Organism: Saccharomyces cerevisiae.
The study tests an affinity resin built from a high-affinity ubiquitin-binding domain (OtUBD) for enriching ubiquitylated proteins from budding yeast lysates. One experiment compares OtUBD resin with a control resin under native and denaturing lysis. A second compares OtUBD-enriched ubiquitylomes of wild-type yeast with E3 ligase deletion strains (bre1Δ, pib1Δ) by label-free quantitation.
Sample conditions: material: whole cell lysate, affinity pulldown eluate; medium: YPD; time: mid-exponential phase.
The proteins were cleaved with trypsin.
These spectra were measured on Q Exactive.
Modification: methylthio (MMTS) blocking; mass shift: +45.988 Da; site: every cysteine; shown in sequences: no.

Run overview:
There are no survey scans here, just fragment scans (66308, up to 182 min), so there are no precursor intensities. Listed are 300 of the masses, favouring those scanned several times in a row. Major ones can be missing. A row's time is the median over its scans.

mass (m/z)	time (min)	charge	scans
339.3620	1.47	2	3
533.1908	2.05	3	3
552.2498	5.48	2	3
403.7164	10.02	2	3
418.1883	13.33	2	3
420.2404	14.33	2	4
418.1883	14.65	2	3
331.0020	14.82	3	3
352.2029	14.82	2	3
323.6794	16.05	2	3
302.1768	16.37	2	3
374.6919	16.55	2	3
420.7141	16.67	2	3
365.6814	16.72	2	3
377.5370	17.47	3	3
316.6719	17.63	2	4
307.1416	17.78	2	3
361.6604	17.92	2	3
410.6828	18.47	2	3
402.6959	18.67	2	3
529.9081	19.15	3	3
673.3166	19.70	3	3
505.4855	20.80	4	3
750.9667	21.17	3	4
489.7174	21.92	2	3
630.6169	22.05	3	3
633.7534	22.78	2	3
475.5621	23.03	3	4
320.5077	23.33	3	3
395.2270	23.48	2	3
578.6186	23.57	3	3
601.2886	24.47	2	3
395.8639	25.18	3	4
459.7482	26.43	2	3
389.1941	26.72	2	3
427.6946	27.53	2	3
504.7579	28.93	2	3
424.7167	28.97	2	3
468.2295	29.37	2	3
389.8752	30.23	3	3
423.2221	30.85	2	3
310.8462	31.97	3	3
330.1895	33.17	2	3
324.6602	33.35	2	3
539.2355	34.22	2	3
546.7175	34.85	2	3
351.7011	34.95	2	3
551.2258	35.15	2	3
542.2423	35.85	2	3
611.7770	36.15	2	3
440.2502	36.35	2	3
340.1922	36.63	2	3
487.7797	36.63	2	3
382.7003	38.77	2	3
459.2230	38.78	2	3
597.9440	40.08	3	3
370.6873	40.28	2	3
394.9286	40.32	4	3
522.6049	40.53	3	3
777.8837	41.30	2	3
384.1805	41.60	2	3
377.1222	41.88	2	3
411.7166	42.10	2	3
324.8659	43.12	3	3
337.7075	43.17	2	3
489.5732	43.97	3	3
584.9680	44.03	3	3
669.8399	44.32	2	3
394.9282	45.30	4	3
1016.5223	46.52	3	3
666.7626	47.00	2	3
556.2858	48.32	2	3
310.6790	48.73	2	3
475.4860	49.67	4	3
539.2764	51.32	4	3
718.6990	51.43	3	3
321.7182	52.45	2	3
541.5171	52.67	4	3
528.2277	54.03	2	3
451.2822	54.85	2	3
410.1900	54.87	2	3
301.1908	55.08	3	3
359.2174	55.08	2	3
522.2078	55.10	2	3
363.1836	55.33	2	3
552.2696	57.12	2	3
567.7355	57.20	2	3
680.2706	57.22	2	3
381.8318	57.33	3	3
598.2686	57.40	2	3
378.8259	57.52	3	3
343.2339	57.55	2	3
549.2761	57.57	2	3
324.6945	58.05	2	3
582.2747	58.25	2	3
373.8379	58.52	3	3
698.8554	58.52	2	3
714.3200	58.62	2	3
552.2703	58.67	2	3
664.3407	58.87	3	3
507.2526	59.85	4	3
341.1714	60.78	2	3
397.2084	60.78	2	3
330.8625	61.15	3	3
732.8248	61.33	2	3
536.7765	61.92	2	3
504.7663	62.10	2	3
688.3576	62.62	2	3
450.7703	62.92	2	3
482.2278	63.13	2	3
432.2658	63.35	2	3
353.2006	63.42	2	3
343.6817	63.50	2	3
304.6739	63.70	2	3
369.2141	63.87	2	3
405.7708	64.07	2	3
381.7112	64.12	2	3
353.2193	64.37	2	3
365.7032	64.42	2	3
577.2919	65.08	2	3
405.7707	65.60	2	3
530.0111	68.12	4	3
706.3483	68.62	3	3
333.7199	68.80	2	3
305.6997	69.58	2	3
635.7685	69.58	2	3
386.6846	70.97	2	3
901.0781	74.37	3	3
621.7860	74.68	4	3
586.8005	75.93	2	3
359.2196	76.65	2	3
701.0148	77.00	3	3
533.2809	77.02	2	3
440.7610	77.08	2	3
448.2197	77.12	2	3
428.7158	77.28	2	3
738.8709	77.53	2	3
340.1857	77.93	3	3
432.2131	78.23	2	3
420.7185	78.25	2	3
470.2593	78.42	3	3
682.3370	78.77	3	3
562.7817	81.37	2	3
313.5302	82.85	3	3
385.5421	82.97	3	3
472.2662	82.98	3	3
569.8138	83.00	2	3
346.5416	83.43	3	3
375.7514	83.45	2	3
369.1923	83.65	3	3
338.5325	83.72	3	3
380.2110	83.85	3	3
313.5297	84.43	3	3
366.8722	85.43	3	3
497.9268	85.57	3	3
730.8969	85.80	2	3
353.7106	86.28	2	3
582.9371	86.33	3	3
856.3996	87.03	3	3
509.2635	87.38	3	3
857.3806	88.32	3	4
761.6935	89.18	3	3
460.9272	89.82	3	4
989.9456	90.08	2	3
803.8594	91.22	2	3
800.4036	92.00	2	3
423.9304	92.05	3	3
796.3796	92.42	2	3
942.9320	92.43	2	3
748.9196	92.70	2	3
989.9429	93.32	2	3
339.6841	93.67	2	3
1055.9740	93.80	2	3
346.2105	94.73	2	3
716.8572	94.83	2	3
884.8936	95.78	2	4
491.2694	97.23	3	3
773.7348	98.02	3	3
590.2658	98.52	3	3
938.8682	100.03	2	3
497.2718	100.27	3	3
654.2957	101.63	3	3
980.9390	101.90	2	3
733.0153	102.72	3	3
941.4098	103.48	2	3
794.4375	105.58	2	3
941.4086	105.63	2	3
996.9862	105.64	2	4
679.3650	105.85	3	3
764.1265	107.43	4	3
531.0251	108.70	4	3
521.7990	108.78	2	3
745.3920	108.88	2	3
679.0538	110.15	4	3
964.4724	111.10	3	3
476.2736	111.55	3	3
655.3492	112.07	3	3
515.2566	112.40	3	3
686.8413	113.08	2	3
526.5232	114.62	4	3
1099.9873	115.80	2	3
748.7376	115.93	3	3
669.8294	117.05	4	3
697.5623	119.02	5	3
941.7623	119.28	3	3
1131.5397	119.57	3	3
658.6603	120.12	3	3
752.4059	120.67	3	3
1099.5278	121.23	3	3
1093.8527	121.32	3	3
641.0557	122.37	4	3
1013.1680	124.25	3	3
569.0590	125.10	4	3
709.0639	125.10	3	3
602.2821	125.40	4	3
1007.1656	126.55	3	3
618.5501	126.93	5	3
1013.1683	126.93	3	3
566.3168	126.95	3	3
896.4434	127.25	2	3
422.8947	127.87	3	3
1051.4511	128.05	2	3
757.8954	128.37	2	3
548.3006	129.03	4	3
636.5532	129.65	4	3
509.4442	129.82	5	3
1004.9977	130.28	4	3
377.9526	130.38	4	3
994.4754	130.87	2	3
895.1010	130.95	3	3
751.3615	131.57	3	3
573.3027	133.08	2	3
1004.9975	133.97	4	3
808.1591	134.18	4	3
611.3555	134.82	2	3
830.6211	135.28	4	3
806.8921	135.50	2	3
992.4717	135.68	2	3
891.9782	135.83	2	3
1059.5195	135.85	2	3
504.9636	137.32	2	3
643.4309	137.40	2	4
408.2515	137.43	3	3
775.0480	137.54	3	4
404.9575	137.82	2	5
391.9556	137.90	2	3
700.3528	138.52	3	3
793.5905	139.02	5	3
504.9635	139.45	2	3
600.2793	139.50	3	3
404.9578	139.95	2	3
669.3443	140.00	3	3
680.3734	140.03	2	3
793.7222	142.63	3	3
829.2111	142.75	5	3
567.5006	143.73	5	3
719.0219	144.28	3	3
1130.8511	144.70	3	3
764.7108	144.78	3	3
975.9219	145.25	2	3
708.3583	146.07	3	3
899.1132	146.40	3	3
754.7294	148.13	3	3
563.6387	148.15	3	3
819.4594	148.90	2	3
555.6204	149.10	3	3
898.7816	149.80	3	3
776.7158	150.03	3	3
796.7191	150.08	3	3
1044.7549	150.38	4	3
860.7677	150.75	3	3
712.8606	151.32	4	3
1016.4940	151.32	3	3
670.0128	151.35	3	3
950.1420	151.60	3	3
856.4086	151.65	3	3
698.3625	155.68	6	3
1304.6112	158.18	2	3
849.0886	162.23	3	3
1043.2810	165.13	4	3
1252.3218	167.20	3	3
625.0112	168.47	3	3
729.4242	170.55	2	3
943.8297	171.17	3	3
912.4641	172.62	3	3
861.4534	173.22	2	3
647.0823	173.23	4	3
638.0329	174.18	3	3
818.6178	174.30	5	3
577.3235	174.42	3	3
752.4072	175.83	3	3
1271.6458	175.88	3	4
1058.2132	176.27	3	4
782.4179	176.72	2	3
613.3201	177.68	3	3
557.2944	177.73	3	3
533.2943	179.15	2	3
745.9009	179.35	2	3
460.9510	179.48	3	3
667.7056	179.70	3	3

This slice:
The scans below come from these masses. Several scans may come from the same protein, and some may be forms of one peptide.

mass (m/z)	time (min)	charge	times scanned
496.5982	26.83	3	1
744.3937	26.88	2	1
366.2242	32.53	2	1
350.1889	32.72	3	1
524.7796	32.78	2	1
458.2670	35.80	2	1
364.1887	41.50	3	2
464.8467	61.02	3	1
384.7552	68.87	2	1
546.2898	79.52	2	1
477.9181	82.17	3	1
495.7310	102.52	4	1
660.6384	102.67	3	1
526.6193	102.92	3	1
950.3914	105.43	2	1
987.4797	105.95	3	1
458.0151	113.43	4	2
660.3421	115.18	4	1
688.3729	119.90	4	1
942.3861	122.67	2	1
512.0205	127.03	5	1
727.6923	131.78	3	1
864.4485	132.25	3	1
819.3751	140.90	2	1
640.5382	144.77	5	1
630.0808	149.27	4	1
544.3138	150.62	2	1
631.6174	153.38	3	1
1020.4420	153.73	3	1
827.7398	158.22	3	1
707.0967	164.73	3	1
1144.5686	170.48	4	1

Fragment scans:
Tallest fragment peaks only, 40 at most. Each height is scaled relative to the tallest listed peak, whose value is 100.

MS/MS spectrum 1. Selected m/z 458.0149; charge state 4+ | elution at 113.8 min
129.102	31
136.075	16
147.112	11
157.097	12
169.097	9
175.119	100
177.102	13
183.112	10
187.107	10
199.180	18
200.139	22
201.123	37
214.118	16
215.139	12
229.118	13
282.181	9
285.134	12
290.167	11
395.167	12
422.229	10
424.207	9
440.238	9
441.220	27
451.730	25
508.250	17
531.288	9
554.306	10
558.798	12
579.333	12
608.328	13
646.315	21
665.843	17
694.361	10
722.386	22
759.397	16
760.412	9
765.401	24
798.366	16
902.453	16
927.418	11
Matched peaks: nothing assigned
First choice: no reliable match
Several fragments fit a peptide of similar m/z: AEHGLVGQLEDELHER/4 at m/z 458.73, with y1+ = 175.119, b4+ = 395.167, y3+ = 441.220, b5+ = 508.250, y4+ = 554.306, y7+ = 927.418

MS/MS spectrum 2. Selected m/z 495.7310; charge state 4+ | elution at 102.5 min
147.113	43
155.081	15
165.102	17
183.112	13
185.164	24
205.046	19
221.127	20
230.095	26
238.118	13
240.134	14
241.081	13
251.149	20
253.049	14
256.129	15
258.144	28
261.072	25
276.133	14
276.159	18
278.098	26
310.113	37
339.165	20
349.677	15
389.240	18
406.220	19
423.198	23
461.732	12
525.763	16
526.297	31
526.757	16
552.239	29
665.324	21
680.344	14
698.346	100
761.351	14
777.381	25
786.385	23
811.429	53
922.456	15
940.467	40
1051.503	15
Matched peaks: y1+ = 147.113, int(PG) = 155.081, int(PGT-H2O) = 238.118, int(HI) = 251.149, a2+ = 253.049, int(PGT) = 256.129, y2-H2O+ = 258.144, int(FQ) = 276.133, y2+ = 276.159, int(CK) = 278.098, int(GDH) = 310.113, y6++ = 349.677, y3+ = 389.240, y7++ = 406.220, int(LGDH) = 423.198, y8-H2O++ = 461.732, y9-H2O++ = 525.763, y4+ = 526.297, y6-H2O+ = 680.344, y6+ = 698.346, y14-H2O++ = 777.381, y14++ = 786.385, y7+ = 811.429, y8-H2O+ = 922.456, y8+ = 940.467, y9-NH3+ = 1051.503
First choice: MCKPGTTFQELGDHIEK - 0.99
From: Methionine aminopeptidase 1 (MAP1, Q01662)

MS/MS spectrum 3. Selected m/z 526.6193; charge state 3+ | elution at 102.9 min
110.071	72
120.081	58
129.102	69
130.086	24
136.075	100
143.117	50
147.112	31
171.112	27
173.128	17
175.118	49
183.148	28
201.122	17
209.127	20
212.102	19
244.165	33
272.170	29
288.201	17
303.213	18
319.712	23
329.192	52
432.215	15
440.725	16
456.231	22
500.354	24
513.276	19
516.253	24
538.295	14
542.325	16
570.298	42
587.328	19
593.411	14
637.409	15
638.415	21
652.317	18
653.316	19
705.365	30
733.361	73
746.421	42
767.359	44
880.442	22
Matched peaks: imm. F = 120.081, y1-H2O+ = 129.102, y1-NH3+ = 130.086, imm. Y = 136.075, y1+ = 147.112, y2+ = 244.165, b4+ = 513.276, y5+ = 542.325, b5+ = 570.298, a6+ = 705.365, b6+ = 733.361, y7+ = 746.421
First choice: RQIN[Deamidated]GYVGFANLPK - 0.95
From: Cell division control protein 3 (CDC3, P32457)

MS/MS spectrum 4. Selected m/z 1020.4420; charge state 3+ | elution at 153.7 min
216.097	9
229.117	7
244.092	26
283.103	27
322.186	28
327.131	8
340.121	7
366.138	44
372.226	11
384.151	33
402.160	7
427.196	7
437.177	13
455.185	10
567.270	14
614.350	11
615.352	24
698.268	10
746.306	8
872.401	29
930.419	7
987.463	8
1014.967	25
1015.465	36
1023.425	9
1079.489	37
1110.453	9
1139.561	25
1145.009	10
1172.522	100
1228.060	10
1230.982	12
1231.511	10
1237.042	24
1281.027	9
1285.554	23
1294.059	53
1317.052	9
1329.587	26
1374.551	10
Matched peaks: int(NT) = 216.097, int(LD) = 229.117, int(NE) = 244.092, b3-H2O+ = 283.103, y2+ = 322.186, b4-H2O+ = 384.151, b4+ = 402.160, b5-H2O+ = 455.185, b7-H2O+ = 698.268, y13++ = 872.401, y16++ = 1014.967, y16++ M+1 = 1015.465, y17++ = 1079.489, y19++ = 1172.522, y20++ = 1237.042, y21-NH3++ = 1285.554, y21++ = 1294.059, y22++ = 1329.587
First choice: EGNTANEGEEGLDVFSWTEEEEREFR - 0.90
From: DNA replication licensing factor MCM2 (MCM2, P29469)

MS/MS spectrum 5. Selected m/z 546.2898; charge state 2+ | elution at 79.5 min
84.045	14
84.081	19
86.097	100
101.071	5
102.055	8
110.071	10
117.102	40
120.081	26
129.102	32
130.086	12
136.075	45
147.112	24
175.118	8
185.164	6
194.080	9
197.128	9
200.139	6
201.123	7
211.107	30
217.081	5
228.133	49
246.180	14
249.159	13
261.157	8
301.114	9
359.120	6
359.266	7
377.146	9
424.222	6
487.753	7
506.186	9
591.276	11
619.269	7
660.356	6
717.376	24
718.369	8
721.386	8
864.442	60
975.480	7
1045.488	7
Matched peaks: imm. E-H2O = 84.045, imm. K-NH3 = 84.081, imm. L/I = 86.097, imm. Q = 101.071, imm. E = 102.055, imm. F = 120.081, y1-H2O+ = 129.102, y1-NH3+ = 130.086, y1+ = 147.112, a2+ = 200.139, b2-NH3+ = 211.107, b2+ = 228.133, y2+ = 246.180, int(GGDE) = 359.120, y3+ = 359.266, int(FGGD) = 377.146, y9-H2O++ = 487.753, y6+ = 660.356, y7+ = 717.376, y8+ = 864.442, y9-NH3+ = 975.480
First choice: VQFGGDEIVK - 0.99
From: Malate dehydrogenase, peroxisomal (MDH3, P32419)

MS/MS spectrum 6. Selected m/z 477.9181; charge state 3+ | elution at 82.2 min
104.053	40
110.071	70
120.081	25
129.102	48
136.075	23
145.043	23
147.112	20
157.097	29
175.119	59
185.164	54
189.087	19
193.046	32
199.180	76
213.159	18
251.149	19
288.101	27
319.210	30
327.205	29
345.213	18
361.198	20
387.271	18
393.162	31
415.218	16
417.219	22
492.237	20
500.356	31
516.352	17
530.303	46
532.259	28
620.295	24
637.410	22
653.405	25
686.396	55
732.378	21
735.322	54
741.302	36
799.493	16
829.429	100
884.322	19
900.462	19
Matched peaks: imm. M = 104.053, imm. H = 110.071, imm. Y = 136.075, y1+ = 175.119, a2+ = 199.180, y7++ = 415.218, y4+ = 532.259, y6+ = 732.378, y7+ = 829.429, y8+ = 900.462
First choice: IISSMAPSIYGHR - 0.90
From: DNA replication licensing factor MCM2 (MCM2, P29469)

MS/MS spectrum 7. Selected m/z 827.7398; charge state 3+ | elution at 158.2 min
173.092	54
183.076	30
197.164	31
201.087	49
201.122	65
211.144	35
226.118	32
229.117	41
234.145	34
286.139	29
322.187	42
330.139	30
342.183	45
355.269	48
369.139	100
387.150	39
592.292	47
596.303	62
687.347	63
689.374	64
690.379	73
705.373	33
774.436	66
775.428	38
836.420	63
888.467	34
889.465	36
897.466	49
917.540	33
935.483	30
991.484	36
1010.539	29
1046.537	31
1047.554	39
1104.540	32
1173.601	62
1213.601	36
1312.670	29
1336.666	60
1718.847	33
Matched peaks: a2+ = 173.092, b2-H2O+ = 183.076, b2+ = 201.087, y2+ = 234.145, b4-H2O+ = 369.139, b4+ = 387.150, y5+ = 596.303, y8+ = 897.466, y16++ = 991.484, y11+ = 1336.666
First choice: EAADIYTPFHYYLSTISFQSK - 0.90
From: 3-hydroxy-3-methylglutaryl-coenzyme A reductase 2 (HMG2, P12684)

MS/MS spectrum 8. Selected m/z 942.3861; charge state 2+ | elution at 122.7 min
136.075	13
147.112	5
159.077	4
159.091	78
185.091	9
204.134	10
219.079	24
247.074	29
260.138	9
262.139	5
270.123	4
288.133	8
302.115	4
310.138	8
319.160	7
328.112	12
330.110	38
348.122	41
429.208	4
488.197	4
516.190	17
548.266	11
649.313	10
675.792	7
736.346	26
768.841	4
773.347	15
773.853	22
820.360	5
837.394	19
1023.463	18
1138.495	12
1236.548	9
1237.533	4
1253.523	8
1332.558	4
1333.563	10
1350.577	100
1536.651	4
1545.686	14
Matched peaks: y1+ = 147.112, imm. W = 159.091, y2+ = 204.134, a2+ = 219.079, b2+ = 247.074, int(TW-CO) = 260.138, int(TW-H2O) = 270.123, int(TW) = 288.133, int(DW) = 302.115, y3+ = 319.160, int(PDD) = 328.112, b3-H2O+ = 330.110, b3+ = 348.122, y4-H2O+ = 429.208, b4-H2O+ = 516.190, y5+ = 548.266, y6+ = 649.313, y12++ = 675.792, y7+ = 736.346, y8-NH3+ = 820.360, y8+ = 837.394, y9+ = 1023.463, y10+ = 1138.495, y11+ = 1253.523, y12-H2O+ = 1332.558, y12+ = 1350.577, y13+ = 1536.651
First choice: DMTWPDDWTSTTQDGK - 0.90
From: Methionine aminopeptidase 1 (MAP1, Q01662)

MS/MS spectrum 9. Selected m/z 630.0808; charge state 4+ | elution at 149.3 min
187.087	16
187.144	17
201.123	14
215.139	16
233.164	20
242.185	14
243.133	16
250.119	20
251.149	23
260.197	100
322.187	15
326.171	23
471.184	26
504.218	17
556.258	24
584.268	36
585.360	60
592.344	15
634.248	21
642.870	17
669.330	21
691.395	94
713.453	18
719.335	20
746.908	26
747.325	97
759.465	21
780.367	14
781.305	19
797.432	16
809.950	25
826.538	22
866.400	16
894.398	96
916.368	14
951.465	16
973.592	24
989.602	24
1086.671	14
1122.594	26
Matched peaks: int(IE-CO) = 215.139, y2-H2O+ = 242.185, int(IE) = 243.133, b2+ = 251.149, y2+ = 260.197, b3+ = 322.187, int(PLD) = 326.171, b4+ = 471.184, b5+ = 584.268, y5+ = 585.360, y10++ = 592.344, y11++ = 642.870, int(PTGHYL) = 669.330, y12++ = 691.395, y6+ = 713.453, a6+ = 719.335, y13-H2O++ = 746.908, b6+ = 747.325, y7+ = 826.538, a7+ = 866.400, b7+ = 894.398, y8+ = 989.602
First choice: IHACLYFIEPTGHYLKPLDLK - 0.99
From: Cell division control protein 3 (CDC3, P32457)

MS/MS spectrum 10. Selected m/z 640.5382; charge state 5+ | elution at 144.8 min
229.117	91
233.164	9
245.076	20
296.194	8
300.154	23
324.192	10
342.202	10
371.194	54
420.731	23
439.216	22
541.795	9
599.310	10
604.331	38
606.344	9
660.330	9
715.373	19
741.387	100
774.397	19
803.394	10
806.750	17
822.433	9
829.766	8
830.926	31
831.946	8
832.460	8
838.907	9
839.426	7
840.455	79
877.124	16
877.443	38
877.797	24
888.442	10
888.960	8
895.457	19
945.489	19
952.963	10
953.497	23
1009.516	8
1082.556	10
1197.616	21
Matched peaks: b2+ = 229.117, int(DE) = 245.076, int(DIA) = 300.154, b3-H2O+ = 324.192, b3+ = 342.202, y6++ = 371.194, y7++ = 420.731, b4-H2O+ = 439.216, y9++ = 541.795, y10++ = 599.310, y5+ = 604.331, y6+ = 741.387, y22+++ = 829.766, y7+ = 840.455, y24+++ = 877.124, y10+ = 1197.616
First choice: EVLDIAAAHVRPGITTDELDEIVHNETIK - 0.90
From: Methionine aminopeptidase 1 (MAP1, Q01662)

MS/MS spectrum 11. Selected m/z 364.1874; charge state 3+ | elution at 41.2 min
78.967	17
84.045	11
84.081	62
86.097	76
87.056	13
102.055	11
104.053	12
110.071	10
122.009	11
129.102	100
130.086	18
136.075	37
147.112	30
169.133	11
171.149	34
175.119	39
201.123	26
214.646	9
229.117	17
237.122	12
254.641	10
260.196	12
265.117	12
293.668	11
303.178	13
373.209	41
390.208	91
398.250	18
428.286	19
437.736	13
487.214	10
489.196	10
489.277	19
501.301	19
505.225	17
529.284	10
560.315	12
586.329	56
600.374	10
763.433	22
Matched peaks: imm. Q-NH3 = 84.045, imm. K-NH3 = 84.081, imm. L/I = 86.097, imm. N = 87.056, a1+ = 122.009, y1+ = 175.119, y5++ = 293.668, y2+ = 303.178, y3+ = 390.208, b4-H2O+ = 487.214, y4+ = 489.277, b4+ = 505.225, y5+ = 586.329
First choice: CNKIPVSQR - 0.99
From: 2-isopropylmalate synthase (LEU4, P06208)

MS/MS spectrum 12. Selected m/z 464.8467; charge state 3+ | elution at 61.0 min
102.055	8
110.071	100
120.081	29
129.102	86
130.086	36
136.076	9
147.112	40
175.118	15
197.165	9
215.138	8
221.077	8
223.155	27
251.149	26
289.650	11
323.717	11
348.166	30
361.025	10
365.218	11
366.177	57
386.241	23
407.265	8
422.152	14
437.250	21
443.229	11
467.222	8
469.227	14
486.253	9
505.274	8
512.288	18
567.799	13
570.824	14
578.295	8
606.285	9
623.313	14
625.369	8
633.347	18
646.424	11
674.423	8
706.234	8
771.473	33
Matched peaks: imm. H = 110.071, y1+ = 175.118, a2+ = 221.077, y6++ = 422.152, y5+ = 706.234
First choice: VCISTHCH[Oxidation]NDR - 0.30
From: 2-isopropylmalate synthase (LEU4, P06208) (or a close relative), if the peptide is right

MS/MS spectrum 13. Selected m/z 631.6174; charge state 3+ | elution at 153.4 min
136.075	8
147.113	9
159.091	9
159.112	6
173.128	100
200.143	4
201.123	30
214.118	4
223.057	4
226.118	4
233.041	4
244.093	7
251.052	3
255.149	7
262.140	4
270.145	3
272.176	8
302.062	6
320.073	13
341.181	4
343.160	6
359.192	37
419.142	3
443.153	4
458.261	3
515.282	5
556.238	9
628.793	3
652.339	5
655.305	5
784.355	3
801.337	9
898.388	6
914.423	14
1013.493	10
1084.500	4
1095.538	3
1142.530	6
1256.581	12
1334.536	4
Matched peaks: y1+ = 147.113, a2+ = 173.128, b2+ = 201.123, int(VN) = 214.118, int(CT-CO) = 223.057, int(CT-H2O) = 233.041, int(NE) = 244.093, int(CT) = 251.052, y2+ = 262.140, y3-H2O+ = 341.181, int(VNE) = 343.160, y3+ = 359.192, int(CHGV) = 443.153, y4+ = 458.261, y5+ = 515.282, y11++ = 628.793, y6+ = 652.339, y7+ = 801.337, y8+ = 914.423, y9+ = 1013.493, y10+ = 1142.530, y11+ = 1256.581
First choice: SLCTSVNEVICHGVPDK - 0.99
From: Methionine aminopeptidase 1 (MAP1, Q01662)

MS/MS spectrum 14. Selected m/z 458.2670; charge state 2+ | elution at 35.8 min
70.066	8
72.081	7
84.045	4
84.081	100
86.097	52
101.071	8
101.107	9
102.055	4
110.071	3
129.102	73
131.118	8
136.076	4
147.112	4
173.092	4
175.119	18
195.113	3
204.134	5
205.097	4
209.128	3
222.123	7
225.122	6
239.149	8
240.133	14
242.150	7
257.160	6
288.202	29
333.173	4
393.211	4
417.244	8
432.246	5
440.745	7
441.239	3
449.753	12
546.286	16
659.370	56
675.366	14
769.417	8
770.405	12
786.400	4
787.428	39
Matched peaks: imm. E-H2O = 84.045, imm. K-NH3 = 84.081, imm. L/I = 86.097, imm. Q = 101.071, a1+ = 101.107, imm. E = 102.055, y1+ = 175.119, b2-H2O+ = 239.149, b2-NH3+ = 240.133, int(QL) = 242.150, b2+ = 257.160, y2+ = 288.202, y3+ = 417.244, parent-NH3++ = 449.753, y4+ = 546.286, y5+ = 659.370, y6-H2O+ = 769.417, y6-NH3+ = 770.405, y6+ = 787.428
First choice: KQLEEIR - 0.99
From: 26S proteasome regulatory subunit 4 homolog (RPT2, P40327)

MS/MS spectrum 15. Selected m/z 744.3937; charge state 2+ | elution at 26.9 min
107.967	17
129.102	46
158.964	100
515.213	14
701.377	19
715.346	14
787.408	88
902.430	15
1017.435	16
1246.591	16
Matched peaks: b6+ = 701.377, y7+ = 787.408, y8+ = 902.430, y11+ = 1246.591
First choice: KLTKDDPSQQATR - 0.90
From: 2-isopropylmalate synthase (LEU4, P06208) (or a close relative)

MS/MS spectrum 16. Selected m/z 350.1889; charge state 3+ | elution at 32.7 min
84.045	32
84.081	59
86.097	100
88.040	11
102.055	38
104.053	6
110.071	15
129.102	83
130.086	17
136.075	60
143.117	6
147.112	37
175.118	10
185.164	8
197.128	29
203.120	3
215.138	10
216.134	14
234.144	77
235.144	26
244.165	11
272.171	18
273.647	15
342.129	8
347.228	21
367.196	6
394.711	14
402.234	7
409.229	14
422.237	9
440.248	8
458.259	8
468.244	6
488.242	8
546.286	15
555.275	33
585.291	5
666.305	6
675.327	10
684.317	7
Matched peaks: imm. E-H2O = 84.045, imm. K-NH3 = 84.081, imm. L/I = 86.097, imm. D = 88.040, a1+ = 102.055, y1-H2O+ = 129.102, y1-NH3+ = 130.086, y1+ = 147.112, a2+ = 215.138, y2-H2O+ = 216.134, y2+ = 234.144, y3+ = 347.228, y7-H2O++ = 394.711, b4-H2O+ = 440.248, b4+ = 458.259, b5-H2O+ = 555.275, b6-H2O+ = 684.317
First choice: ELKSDEISK - 0.99
From: 2-isopropylmalate synthase (LEU4, P06208)

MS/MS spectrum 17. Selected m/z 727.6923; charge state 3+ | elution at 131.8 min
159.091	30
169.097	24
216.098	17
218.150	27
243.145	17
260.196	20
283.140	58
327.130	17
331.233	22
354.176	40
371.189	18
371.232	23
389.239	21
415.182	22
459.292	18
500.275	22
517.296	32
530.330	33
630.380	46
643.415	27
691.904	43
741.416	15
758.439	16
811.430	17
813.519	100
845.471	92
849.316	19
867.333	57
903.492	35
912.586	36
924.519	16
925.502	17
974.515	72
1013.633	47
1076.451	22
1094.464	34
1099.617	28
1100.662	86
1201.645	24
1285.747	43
Matched peaks: y2+ = 260.196, int(IQE) = 371.189, y3-H2O+ = 371.232, y3+ = 389.239, b4+ = 415.182, y4-NH3+ = 500.275, y4+ = 517.296, y5+ = 630.380, y6-NH3+ = 741.416, y6+ = 758.439, y7+ = 845.471, b8-H2O+ = 849.316, b8+ = 867.333, y8+ = 974.515, b11-H2O+ = 1076.451, b11+ = 1094.464, y11+ = 1201.645
First choice: SPTESYSDIGGLESQIQEIK - 0.99
From: 26S proteasome regulatory subunit 4 homolog (RPT2, P40327)

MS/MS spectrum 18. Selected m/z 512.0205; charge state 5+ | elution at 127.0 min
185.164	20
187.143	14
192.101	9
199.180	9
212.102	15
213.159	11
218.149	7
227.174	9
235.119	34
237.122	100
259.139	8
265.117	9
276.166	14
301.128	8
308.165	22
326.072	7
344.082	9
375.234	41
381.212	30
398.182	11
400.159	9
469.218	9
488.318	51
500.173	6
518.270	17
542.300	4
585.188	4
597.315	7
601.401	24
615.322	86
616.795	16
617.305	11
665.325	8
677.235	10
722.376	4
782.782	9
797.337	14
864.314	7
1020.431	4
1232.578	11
Matched peaks: y2+ = 218.149, a2+ = 237.122, b2+ = 265.117, y5++ = 308.165, int(CGH) = 344.082, y3+ = 381.212, int(PHY) = 398.182, int(PHYA) = 469.218, y4+ = 518.270, y5+ = 615.322
First choice: TYCGHGVGEFFHCSPNIPHYAK - 0.60
From: Methionine aminopeptidase 1 (MAP1, Q01662), if the peptide is right

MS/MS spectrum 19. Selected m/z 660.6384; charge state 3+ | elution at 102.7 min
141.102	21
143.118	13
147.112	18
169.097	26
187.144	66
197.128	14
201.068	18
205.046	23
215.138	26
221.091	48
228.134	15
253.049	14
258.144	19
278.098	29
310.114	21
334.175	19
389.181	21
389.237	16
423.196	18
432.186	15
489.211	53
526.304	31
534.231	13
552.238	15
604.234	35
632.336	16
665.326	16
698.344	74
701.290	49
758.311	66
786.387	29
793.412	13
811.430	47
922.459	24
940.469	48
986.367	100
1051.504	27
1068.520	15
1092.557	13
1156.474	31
The same neutral mass as scan 2, at another charge and at about the same time. The peaks in common include scan 2's y1+, y3+, y6+, y7+, y8+ and y14++.
Matched peaks: y1+ = 147.112, a2+ = 253.049, y2-H2O+ = 258.144, int(GDH) = 310.114, y3+ = 389.237, int(LGDH) = 423.196, y6+ = 698.344, y14++ = 786.387, y7-H2O+ = 793.412, y7+ = 811.430, y8-H2O+ = 922.459, y8+ = 940.469, y9-NH3+ = 1051.504, y9+ = 1068.520
First choice: MCKPGTTFQELGDHIEK - 0.99
From: Methionine aminopeptidase 1 (MAP1, Q01662)

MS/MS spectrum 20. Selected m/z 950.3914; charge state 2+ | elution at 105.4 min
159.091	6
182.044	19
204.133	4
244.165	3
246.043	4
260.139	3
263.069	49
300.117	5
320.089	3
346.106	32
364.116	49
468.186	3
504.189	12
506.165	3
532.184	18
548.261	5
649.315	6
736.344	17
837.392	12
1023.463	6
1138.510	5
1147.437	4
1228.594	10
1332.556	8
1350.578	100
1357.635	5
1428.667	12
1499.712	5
Relative to scan 8, this peptide measures about 16.01 Da heavier. The peaks in common include that scan's y2+, y5+, y6+, y7+, y8+, y9+, y10+ and y12+.
Matched peaks: imm. W = 159.091, y2+ = 204.133, b2+ = 263.069, b3-CH4SO+ = 300.117, b3-H2O+ = 346.106, b3+ = 364.116, b4-H2O+ = 532.184, y5+ = 548.261, y6+ = 649.315, y7+ = 736.344, y8+ = 837.392, y9+ = 1023.463, y10+ = 1138.510, y12-H2O+ = 1332.556, y12+ = 1350.578
First choice: DM[Oxidation]TWPDDWTSTTQDGK - 0.99
From: Methionine aminopeptidase 1 (MAP1, Q01662)

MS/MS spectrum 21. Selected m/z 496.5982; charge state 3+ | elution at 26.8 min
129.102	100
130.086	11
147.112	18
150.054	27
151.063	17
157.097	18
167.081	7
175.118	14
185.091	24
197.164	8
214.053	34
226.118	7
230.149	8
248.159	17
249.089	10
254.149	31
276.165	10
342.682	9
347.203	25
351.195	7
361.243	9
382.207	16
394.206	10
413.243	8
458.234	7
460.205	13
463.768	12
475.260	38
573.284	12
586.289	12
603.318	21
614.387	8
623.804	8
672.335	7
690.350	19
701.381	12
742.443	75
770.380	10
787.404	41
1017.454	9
Matched peaks: y1+ = 175.118, y2+ = 276.165, b6-NH3++ = 342.682, y3+ = 347.203, b6++ = 351.195, y7++ = 394.206, y4-NH3+ = 458.234, int(TKDD) = 460.205, y4+ = 475.260, y10++ = 573.284, y5-NH3+ = 586.289, y5+ = 603.318, y11++ = 623.804, y6-H2O+ = 672.335, y6+ = 690.350, b6+ = 701.381, y7-NH3+ = 770.380, y7+ = 787.404, y9+ = 1017.454
First choice: KLTKDDPSQQATR - 0.99
From: 2-isopropylmalate synthase (LEU4, P06208) (or a close relative)

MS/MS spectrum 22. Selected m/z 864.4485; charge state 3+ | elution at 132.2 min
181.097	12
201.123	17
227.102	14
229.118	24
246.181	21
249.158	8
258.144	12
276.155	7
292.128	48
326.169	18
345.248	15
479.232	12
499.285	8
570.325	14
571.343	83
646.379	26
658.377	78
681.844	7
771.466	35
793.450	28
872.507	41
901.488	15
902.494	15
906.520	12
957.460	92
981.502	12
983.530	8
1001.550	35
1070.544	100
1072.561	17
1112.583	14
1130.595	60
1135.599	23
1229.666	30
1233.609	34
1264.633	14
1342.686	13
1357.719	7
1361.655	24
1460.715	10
Matched peaks: nothing assigned
First choice: no reliable match

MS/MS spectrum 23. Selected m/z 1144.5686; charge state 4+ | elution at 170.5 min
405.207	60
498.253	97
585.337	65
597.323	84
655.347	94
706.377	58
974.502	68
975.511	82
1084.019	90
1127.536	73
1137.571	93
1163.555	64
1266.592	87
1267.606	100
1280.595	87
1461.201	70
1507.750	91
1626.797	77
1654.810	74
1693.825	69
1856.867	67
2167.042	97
Matched peaks: y3+ = 405.207, int(PATVE) = 498.253, int(PIIFN) = 585.337, int(PATVEV) = 597.323, y5+ = 655.347, y8+ = 974.502, y8+ M+1 = 975.511, y18++ = 1084.019, y19++ = 1127.536, y9+ = 1137.571, y10+ = 1266.592, y10+ M+1 = 1267.606, b11+ = 1280.595, y26++ = 1461.201, y12+ = 1507.750, a14+ = 1626.797, b14+ = 1654.810, y14+ = 1693.825, y15+ = 1856.867, y18+ = 2167.042
First choice: AWEPTEENPIIFNLPATVEVASPNVYADQIEYFATHITER - 0.90
From: 2-isopropylmalate synthase (LEU4, P06208)

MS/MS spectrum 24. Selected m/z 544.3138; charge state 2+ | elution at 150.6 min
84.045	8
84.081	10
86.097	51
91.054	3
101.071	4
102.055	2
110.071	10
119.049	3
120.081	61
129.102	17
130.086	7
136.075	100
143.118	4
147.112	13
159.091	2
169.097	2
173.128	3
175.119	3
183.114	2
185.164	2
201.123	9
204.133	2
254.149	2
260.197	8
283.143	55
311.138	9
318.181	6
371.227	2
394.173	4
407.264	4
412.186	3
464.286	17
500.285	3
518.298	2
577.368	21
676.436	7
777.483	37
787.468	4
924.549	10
Matched peaks: imm. K-NH3 = 84.081, imm. L/I = 86.097, imm. F = 120.081, y1-H2O+ = 129.102, y1-NH3+ = 130.086, imm. Y = 136.075, y1+ = 147.112, int(TV-CO) = 173.128, int(TV-H2O) = 183.114, int(TV) = 201.123, y2+ = 260.197, a2+ = 283.143, b2+ = 311.138, int(IGF) = 318.181, int(TVIG) = 371.227, b3-H2O+ = 394.173, y3+ = 407.264, b3+ = 412.186, y4+ = 464.286, y5+ = 577.368, y6+ = 676.436, y7+ = 777.483, y8+ = 924.549
First choice: YFTVIGFIK - 0.99
From: Nuclear cap-binding protein complex subunit 1 (STO1, P34160)

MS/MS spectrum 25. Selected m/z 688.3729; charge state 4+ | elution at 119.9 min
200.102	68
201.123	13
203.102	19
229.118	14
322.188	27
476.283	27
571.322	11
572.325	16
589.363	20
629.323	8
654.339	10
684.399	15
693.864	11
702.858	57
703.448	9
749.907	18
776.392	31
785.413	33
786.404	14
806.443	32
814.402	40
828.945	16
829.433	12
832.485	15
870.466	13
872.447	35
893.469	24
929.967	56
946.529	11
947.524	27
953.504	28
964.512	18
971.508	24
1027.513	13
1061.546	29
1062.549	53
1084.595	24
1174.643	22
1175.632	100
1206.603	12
Matched peaks: y2+ = 322.188, b5+ = 571.322, y4+ = 572.325, y11++ = 654.339, b6+ = 684.399, y12-H2O++ = 693.864, y12++ = 702.858, y13++ = 776.392, y6+ = 806.443, b15++ = 828.945, b8+ = 870.466, y7+ = 893.469, b9-H2O+ = 953.504, y8+ = 964.512, b9+ = 971.508, b10+ = 1084.595, y10+ = 1206.603
First choice: KQNTVIADTLIFPTNQASPHHIFR selected as M+2 - 0.99
From: NADP-dependent 3-hydroxy acid dehydrogenase (YMR226C, Q05016)

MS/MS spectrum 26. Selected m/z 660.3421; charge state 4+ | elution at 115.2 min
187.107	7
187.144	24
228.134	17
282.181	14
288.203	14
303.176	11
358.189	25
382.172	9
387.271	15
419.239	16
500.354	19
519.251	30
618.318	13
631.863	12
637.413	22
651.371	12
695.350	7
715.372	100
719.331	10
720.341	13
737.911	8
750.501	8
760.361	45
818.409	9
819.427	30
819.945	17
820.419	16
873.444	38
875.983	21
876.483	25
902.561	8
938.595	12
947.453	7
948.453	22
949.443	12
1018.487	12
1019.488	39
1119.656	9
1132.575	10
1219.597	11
Matched peaks: y2+ = 303.176, y6++ = 358.189, b3+ = 419.239, y4+ = 519.251, y5+ = 618.318, int(PKPDWA) = 695.350, y6+ = 715.372, b6+ = 760.361, b7+ = 873.444
First choice: RYVPEDIPKPDWAANGLPVSEQR selected as M+1 - 0.85
From: Methionine aminopeptidase 1 (MAP1, Q01662)

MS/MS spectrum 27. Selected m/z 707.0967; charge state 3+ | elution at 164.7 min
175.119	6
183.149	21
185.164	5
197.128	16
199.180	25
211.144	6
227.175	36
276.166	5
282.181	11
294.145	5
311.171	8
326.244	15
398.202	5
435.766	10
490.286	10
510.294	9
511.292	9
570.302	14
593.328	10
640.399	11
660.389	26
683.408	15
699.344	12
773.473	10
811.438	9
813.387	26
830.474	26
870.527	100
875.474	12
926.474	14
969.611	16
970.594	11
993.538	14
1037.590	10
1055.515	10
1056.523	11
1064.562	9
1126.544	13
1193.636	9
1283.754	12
Matched peaks: int(PI-CO) = 183.149, int(PV) = 197.128, a2+ = 199.180, int(PI) = 211.144, b2+ = 227.175, int(PIA) = 282.181, int(NPV) = 311.171, b3+ = 326.244, int(SNPV) = 398.202, y8++ = 435.766, y4+ = 490.286, int(PIAVE) = 510.294, b6+ = 640.399, y6+ = 660.389, y13-NH3++ = 683.408, y7+ = 773.473, y8+ = 870.527, b10+ = 1037.590, y12+ = 1283.754
First choice: ILVISNPVNSLVPIAVETLK - 0.99
From: Malate dehydrogenase, peroxisomal (MDH3, P32419)

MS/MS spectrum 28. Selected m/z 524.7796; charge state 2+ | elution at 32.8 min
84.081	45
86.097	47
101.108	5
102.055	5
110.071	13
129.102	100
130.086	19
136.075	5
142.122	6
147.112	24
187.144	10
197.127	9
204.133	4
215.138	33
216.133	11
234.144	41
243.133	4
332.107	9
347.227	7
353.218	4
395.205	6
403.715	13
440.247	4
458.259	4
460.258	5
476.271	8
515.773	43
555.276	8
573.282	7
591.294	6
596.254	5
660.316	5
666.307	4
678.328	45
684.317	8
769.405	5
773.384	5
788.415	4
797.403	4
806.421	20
The same neutral mass as scan 16, in a different charge state and at about the same time. Recurring here: that scan's b4+, y1+, y2+ and y3+.
Matched peaks: imm. K-NH3 = 84.081, imm. L/I = 86.097, imm. K = 101.108, a1+ = 102.055, y1-H2O+ = 129.102, y1-NH3+ = 130.086, y1+ = 147.112, a2+ = 215.138, y2-H2O+ = 216.133, y2+ = 234.144, b2+ = 243.133, int(SDE) = 332.107, y3+ = 347.227, b3-H2O+ = 353.218, y7-NH3++ = 395.205, y7++ = 403.715, b4-H2O+ = 440.247, b4+ = 458.259, y8++ = 460.258, y4+ = 476.271, parent-H2O++ = 515.773, b5-H2O+ = 555.276, b5+ = 573.282, y5+ = 591.294, y6-H2O+ = 660.316, y6+ = 678.328, b6-H2O+ = 684.317, y7-H2O+ = 788.415, b7-H2O+ = 797.403, y7+ = 806.421
First choice: ELKSDEISK - 0.99
From: 2-isopropylmalate synthase (LEU4, P06208)

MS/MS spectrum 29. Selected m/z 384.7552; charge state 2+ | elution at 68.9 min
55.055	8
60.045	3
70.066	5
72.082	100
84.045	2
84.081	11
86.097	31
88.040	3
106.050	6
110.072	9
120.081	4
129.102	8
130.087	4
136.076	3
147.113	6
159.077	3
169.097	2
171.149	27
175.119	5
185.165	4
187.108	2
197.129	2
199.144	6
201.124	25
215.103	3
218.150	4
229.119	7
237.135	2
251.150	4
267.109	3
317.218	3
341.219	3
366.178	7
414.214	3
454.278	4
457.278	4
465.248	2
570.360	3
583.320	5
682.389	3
Matched peaks: nothing assigned
First choice: no reliable match

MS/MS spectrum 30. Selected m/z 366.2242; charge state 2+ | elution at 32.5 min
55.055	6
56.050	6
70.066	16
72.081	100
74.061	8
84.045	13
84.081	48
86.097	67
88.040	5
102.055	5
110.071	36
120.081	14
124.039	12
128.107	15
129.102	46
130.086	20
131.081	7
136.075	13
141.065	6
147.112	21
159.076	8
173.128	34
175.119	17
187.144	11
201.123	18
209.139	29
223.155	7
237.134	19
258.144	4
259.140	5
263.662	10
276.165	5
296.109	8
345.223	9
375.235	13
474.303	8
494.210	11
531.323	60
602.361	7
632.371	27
Matched peaks: imm. V = 72.081, imm. T = 74.061, a2+ = 173.128, y1+ = 175.119, b2+ = 201.123, b3+ = 258.144, y2-NH3+ = 259.140, y2+ = 276.165, y3+ = 375.235, y4+ = 474.303, y5+ = 531.323, y6+ = 632.371
First choice: VTGVVTR - 0.99
From: DNA replication licensing factor MCM2 (MCM2, P29469)

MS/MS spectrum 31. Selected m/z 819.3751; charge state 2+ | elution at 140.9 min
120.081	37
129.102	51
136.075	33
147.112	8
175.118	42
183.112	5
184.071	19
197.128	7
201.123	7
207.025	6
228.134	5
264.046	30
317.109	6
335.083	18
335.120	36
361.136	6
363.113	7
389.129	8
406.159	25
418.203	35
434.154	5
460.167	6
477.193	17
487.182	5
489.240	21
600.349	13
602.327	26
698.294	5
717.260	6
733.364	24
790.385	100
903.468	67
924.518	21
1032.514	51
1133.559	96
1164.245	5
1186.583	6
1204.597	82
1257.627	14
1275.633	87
Matched peaks: y1+ = 175.118, b2+ = 207.025, int(GVA) = 228.134, b3+ = 264.046, a4+ = 335.120, b4+ = 363.113, a5+ = 406.159, y4+ = 418.203, b5+ = 434.154, b6-H2O+ = 487.182, y5+ = 489.240, y6+ = 602.327, b8-H2O+ = 717.260, y7+ = 733.364, y8+ = 790.385, y9+ = 903.468, y10+ = 1032.514, y11+ = 1133.559, y12-H2O+ = 1186.583, y12+ = 1204.597, y13-H2O+ = 1257.627, y13+ = 1275.633
First choice: GCGVAATELGMLAGADR - 0.99
From: 2-isopropylmalate synthase (LEU4, P06208) (or a close relative)

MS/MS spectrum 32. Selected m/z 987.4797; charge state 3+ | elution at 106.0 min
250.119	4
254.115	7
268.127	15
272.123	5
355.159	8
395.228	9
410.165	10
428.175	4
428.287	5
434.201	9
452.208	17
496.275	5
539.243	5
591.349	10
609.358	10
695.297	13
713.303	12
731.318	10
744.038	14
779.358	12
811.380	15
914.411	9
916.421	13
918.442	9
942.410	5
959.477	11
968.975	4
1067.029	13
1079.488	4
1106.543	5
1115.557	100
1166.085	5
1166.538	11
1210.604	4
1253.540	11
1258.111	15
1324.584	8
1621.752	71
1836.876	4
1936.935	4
Matched peaks: int(SSP-H2O) = 254.115, int(SSP) = 272.123, int(TPPV) = 395.228, b5-H2O+ = 428.175, int(PPVTT) = 496.275, int(PPVTTL) = 609.358, b8-H2O+ = 713.303, b8+ = 731.318, y7+ = 779.358, y15++ = 811.380, y8+ = 916.421, y17++ = 918.442, y18++ = 968.975, y20++ = 1067.029, y9+ = 1079.488, y21-H2O++ = 1106.543, y21++ = 1115.557, y22++ = 1166.085, y11+ = 1253.540, y24++ = 1258.111, y12+ = 1324.584, y15+ = 1621.752, y18+ = 1936.935
First choice: SSSPSPSTPPVTTLPSLASSYHSNTQSSR - 0.90
From: Protein SDS23 (SDS23, P53172)

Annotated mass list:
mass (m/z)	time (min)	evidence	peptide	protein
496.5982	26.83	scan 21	KLTKDDPSQQATR	LEU4 (or a close relative)
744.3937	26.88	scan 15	KLTKDDPSQQATR	LEU4 (or a close relative)
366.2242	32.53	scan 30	VTGVVTR	MCM2
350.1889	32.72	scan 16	ELKSDEISK	LEU4
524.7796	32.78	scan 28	ELKSDEISK	LEU4
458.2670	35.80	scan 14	KQLEEIR	RPT2
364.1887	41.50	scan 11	CNKIPVSQR	LEU4
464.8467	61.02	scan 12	VCISTHCH[Oxidation]NDR (only a guess)	LEU4 (or a close relative), if the peptide is right
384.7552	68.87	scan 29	no label	-
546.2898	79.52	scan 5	VQFGGDEIVK	MDH3
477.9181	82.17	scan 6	IISSMAPSIYGHR	MCM2
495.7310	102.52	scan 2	MCKPGTTFQELGDHIEK	MAP1
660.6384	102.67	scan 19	MCKPGTTFQELGDHIEK	MAP1
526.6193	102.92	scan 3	RQIN[Deamidated]GYVGFANLPK	CDC3
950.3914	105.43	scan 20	DM[Oxidation]TWPDDWTSTTQDGK	MAP1
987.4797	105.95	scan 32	SSSPSPSTPPVTTLPSLASSYHSNTQSSR	SDS23
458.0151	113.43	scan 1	no label	-
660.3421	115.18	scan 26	RYVPEDIPKPDWAANGLPVSEQR selected as M+1	MAP1
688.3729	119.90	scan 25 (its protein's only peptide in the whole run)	KQNTVIADTLIFPTNQASPHHIFR selected as M+2	YMR226C (rests on one peptide)
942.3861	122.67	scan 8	DMTWPDDWTSTTQDGK	MAP1
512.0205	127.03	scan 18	TYCGHGVGEFFHCSPNIPHYAK (uncertain)	MAP1, if the peptide is right
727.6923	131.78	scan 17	SPTESYSDIGGLESQIQEIK	RPT2
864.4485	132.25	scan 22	no label	-
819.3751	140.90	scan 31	GCGVAATELGMLAGADR	LEU4 (or a close relative)
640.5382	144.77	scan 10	EVLDIAAAHVRPGITTDELDEIVHNETIK	MAP1
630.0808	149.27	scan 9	IHACLYFIEPTGHYLKPLDLK	CDC3
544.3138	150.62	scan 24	YFTVIGFIK	STO1
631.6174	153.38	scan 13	SLCTSVNEVICHGVPDK	MAP1
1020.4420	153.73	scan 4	EGNTANEGEEGLDVFSWTEEEEREFR	MCM2
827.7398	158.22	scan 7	EAADIYTPFHYYLSTISFQSK	HMG2
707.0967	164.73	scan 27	ILVISNPVNSLVPIAVETLK	MDH3
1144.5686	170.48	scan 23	AWEPTEENPIIFNLPATVEVASPNVYADQIEYFATHITER	LEU4

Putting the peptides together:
- Scans 2, 8, 10, 13, 19, 20 and 26: 5 peptides of Methionine aminopeptidase 1 (MAP1, Q01662). These scans cover residues 98-120, 147-175, 191-207, 262-278 and 337-352 of its 387 residues. Scan 18 may belong here too.
- Scans 3 and 9: 2 peptides of Cell division control protein 3 (CDC3, P32457). These scans cover residues 94-107 and 250-270 of its 520 residues.
- Scans 4, 6 and 30: 3 peptides of DNA replication licensing factor MCM2 (MCM2, P29469). These scans cover residues 320-326, 460-485 and 497-509 of its 868 residues.
- Scans 5 and 27: 2 peptides of Malate dehydrogenase, peroxisomal (MDH3, P32419). These scans cover residues 113-132 and 216-225 of its 343 residues.
- Scans 11, 15, 16, 21, 23, 28 and 31: 5 peptides of 2-isopropylmalate synthase (LEU4, P06208). These scans cover residues 188-200, 228-267, 281-297, 345-353 and 456-464 of its 619 residues. 2 of the peptides could also come from a close relative. Scan 12 may belong here too.
- Scans 14 and 17: 2 peptides of 26S proteasome regulatory subunit 4 homolog (RPT2, P40327). These scans cover residues 94-100 and 176-195 of its 437 residues.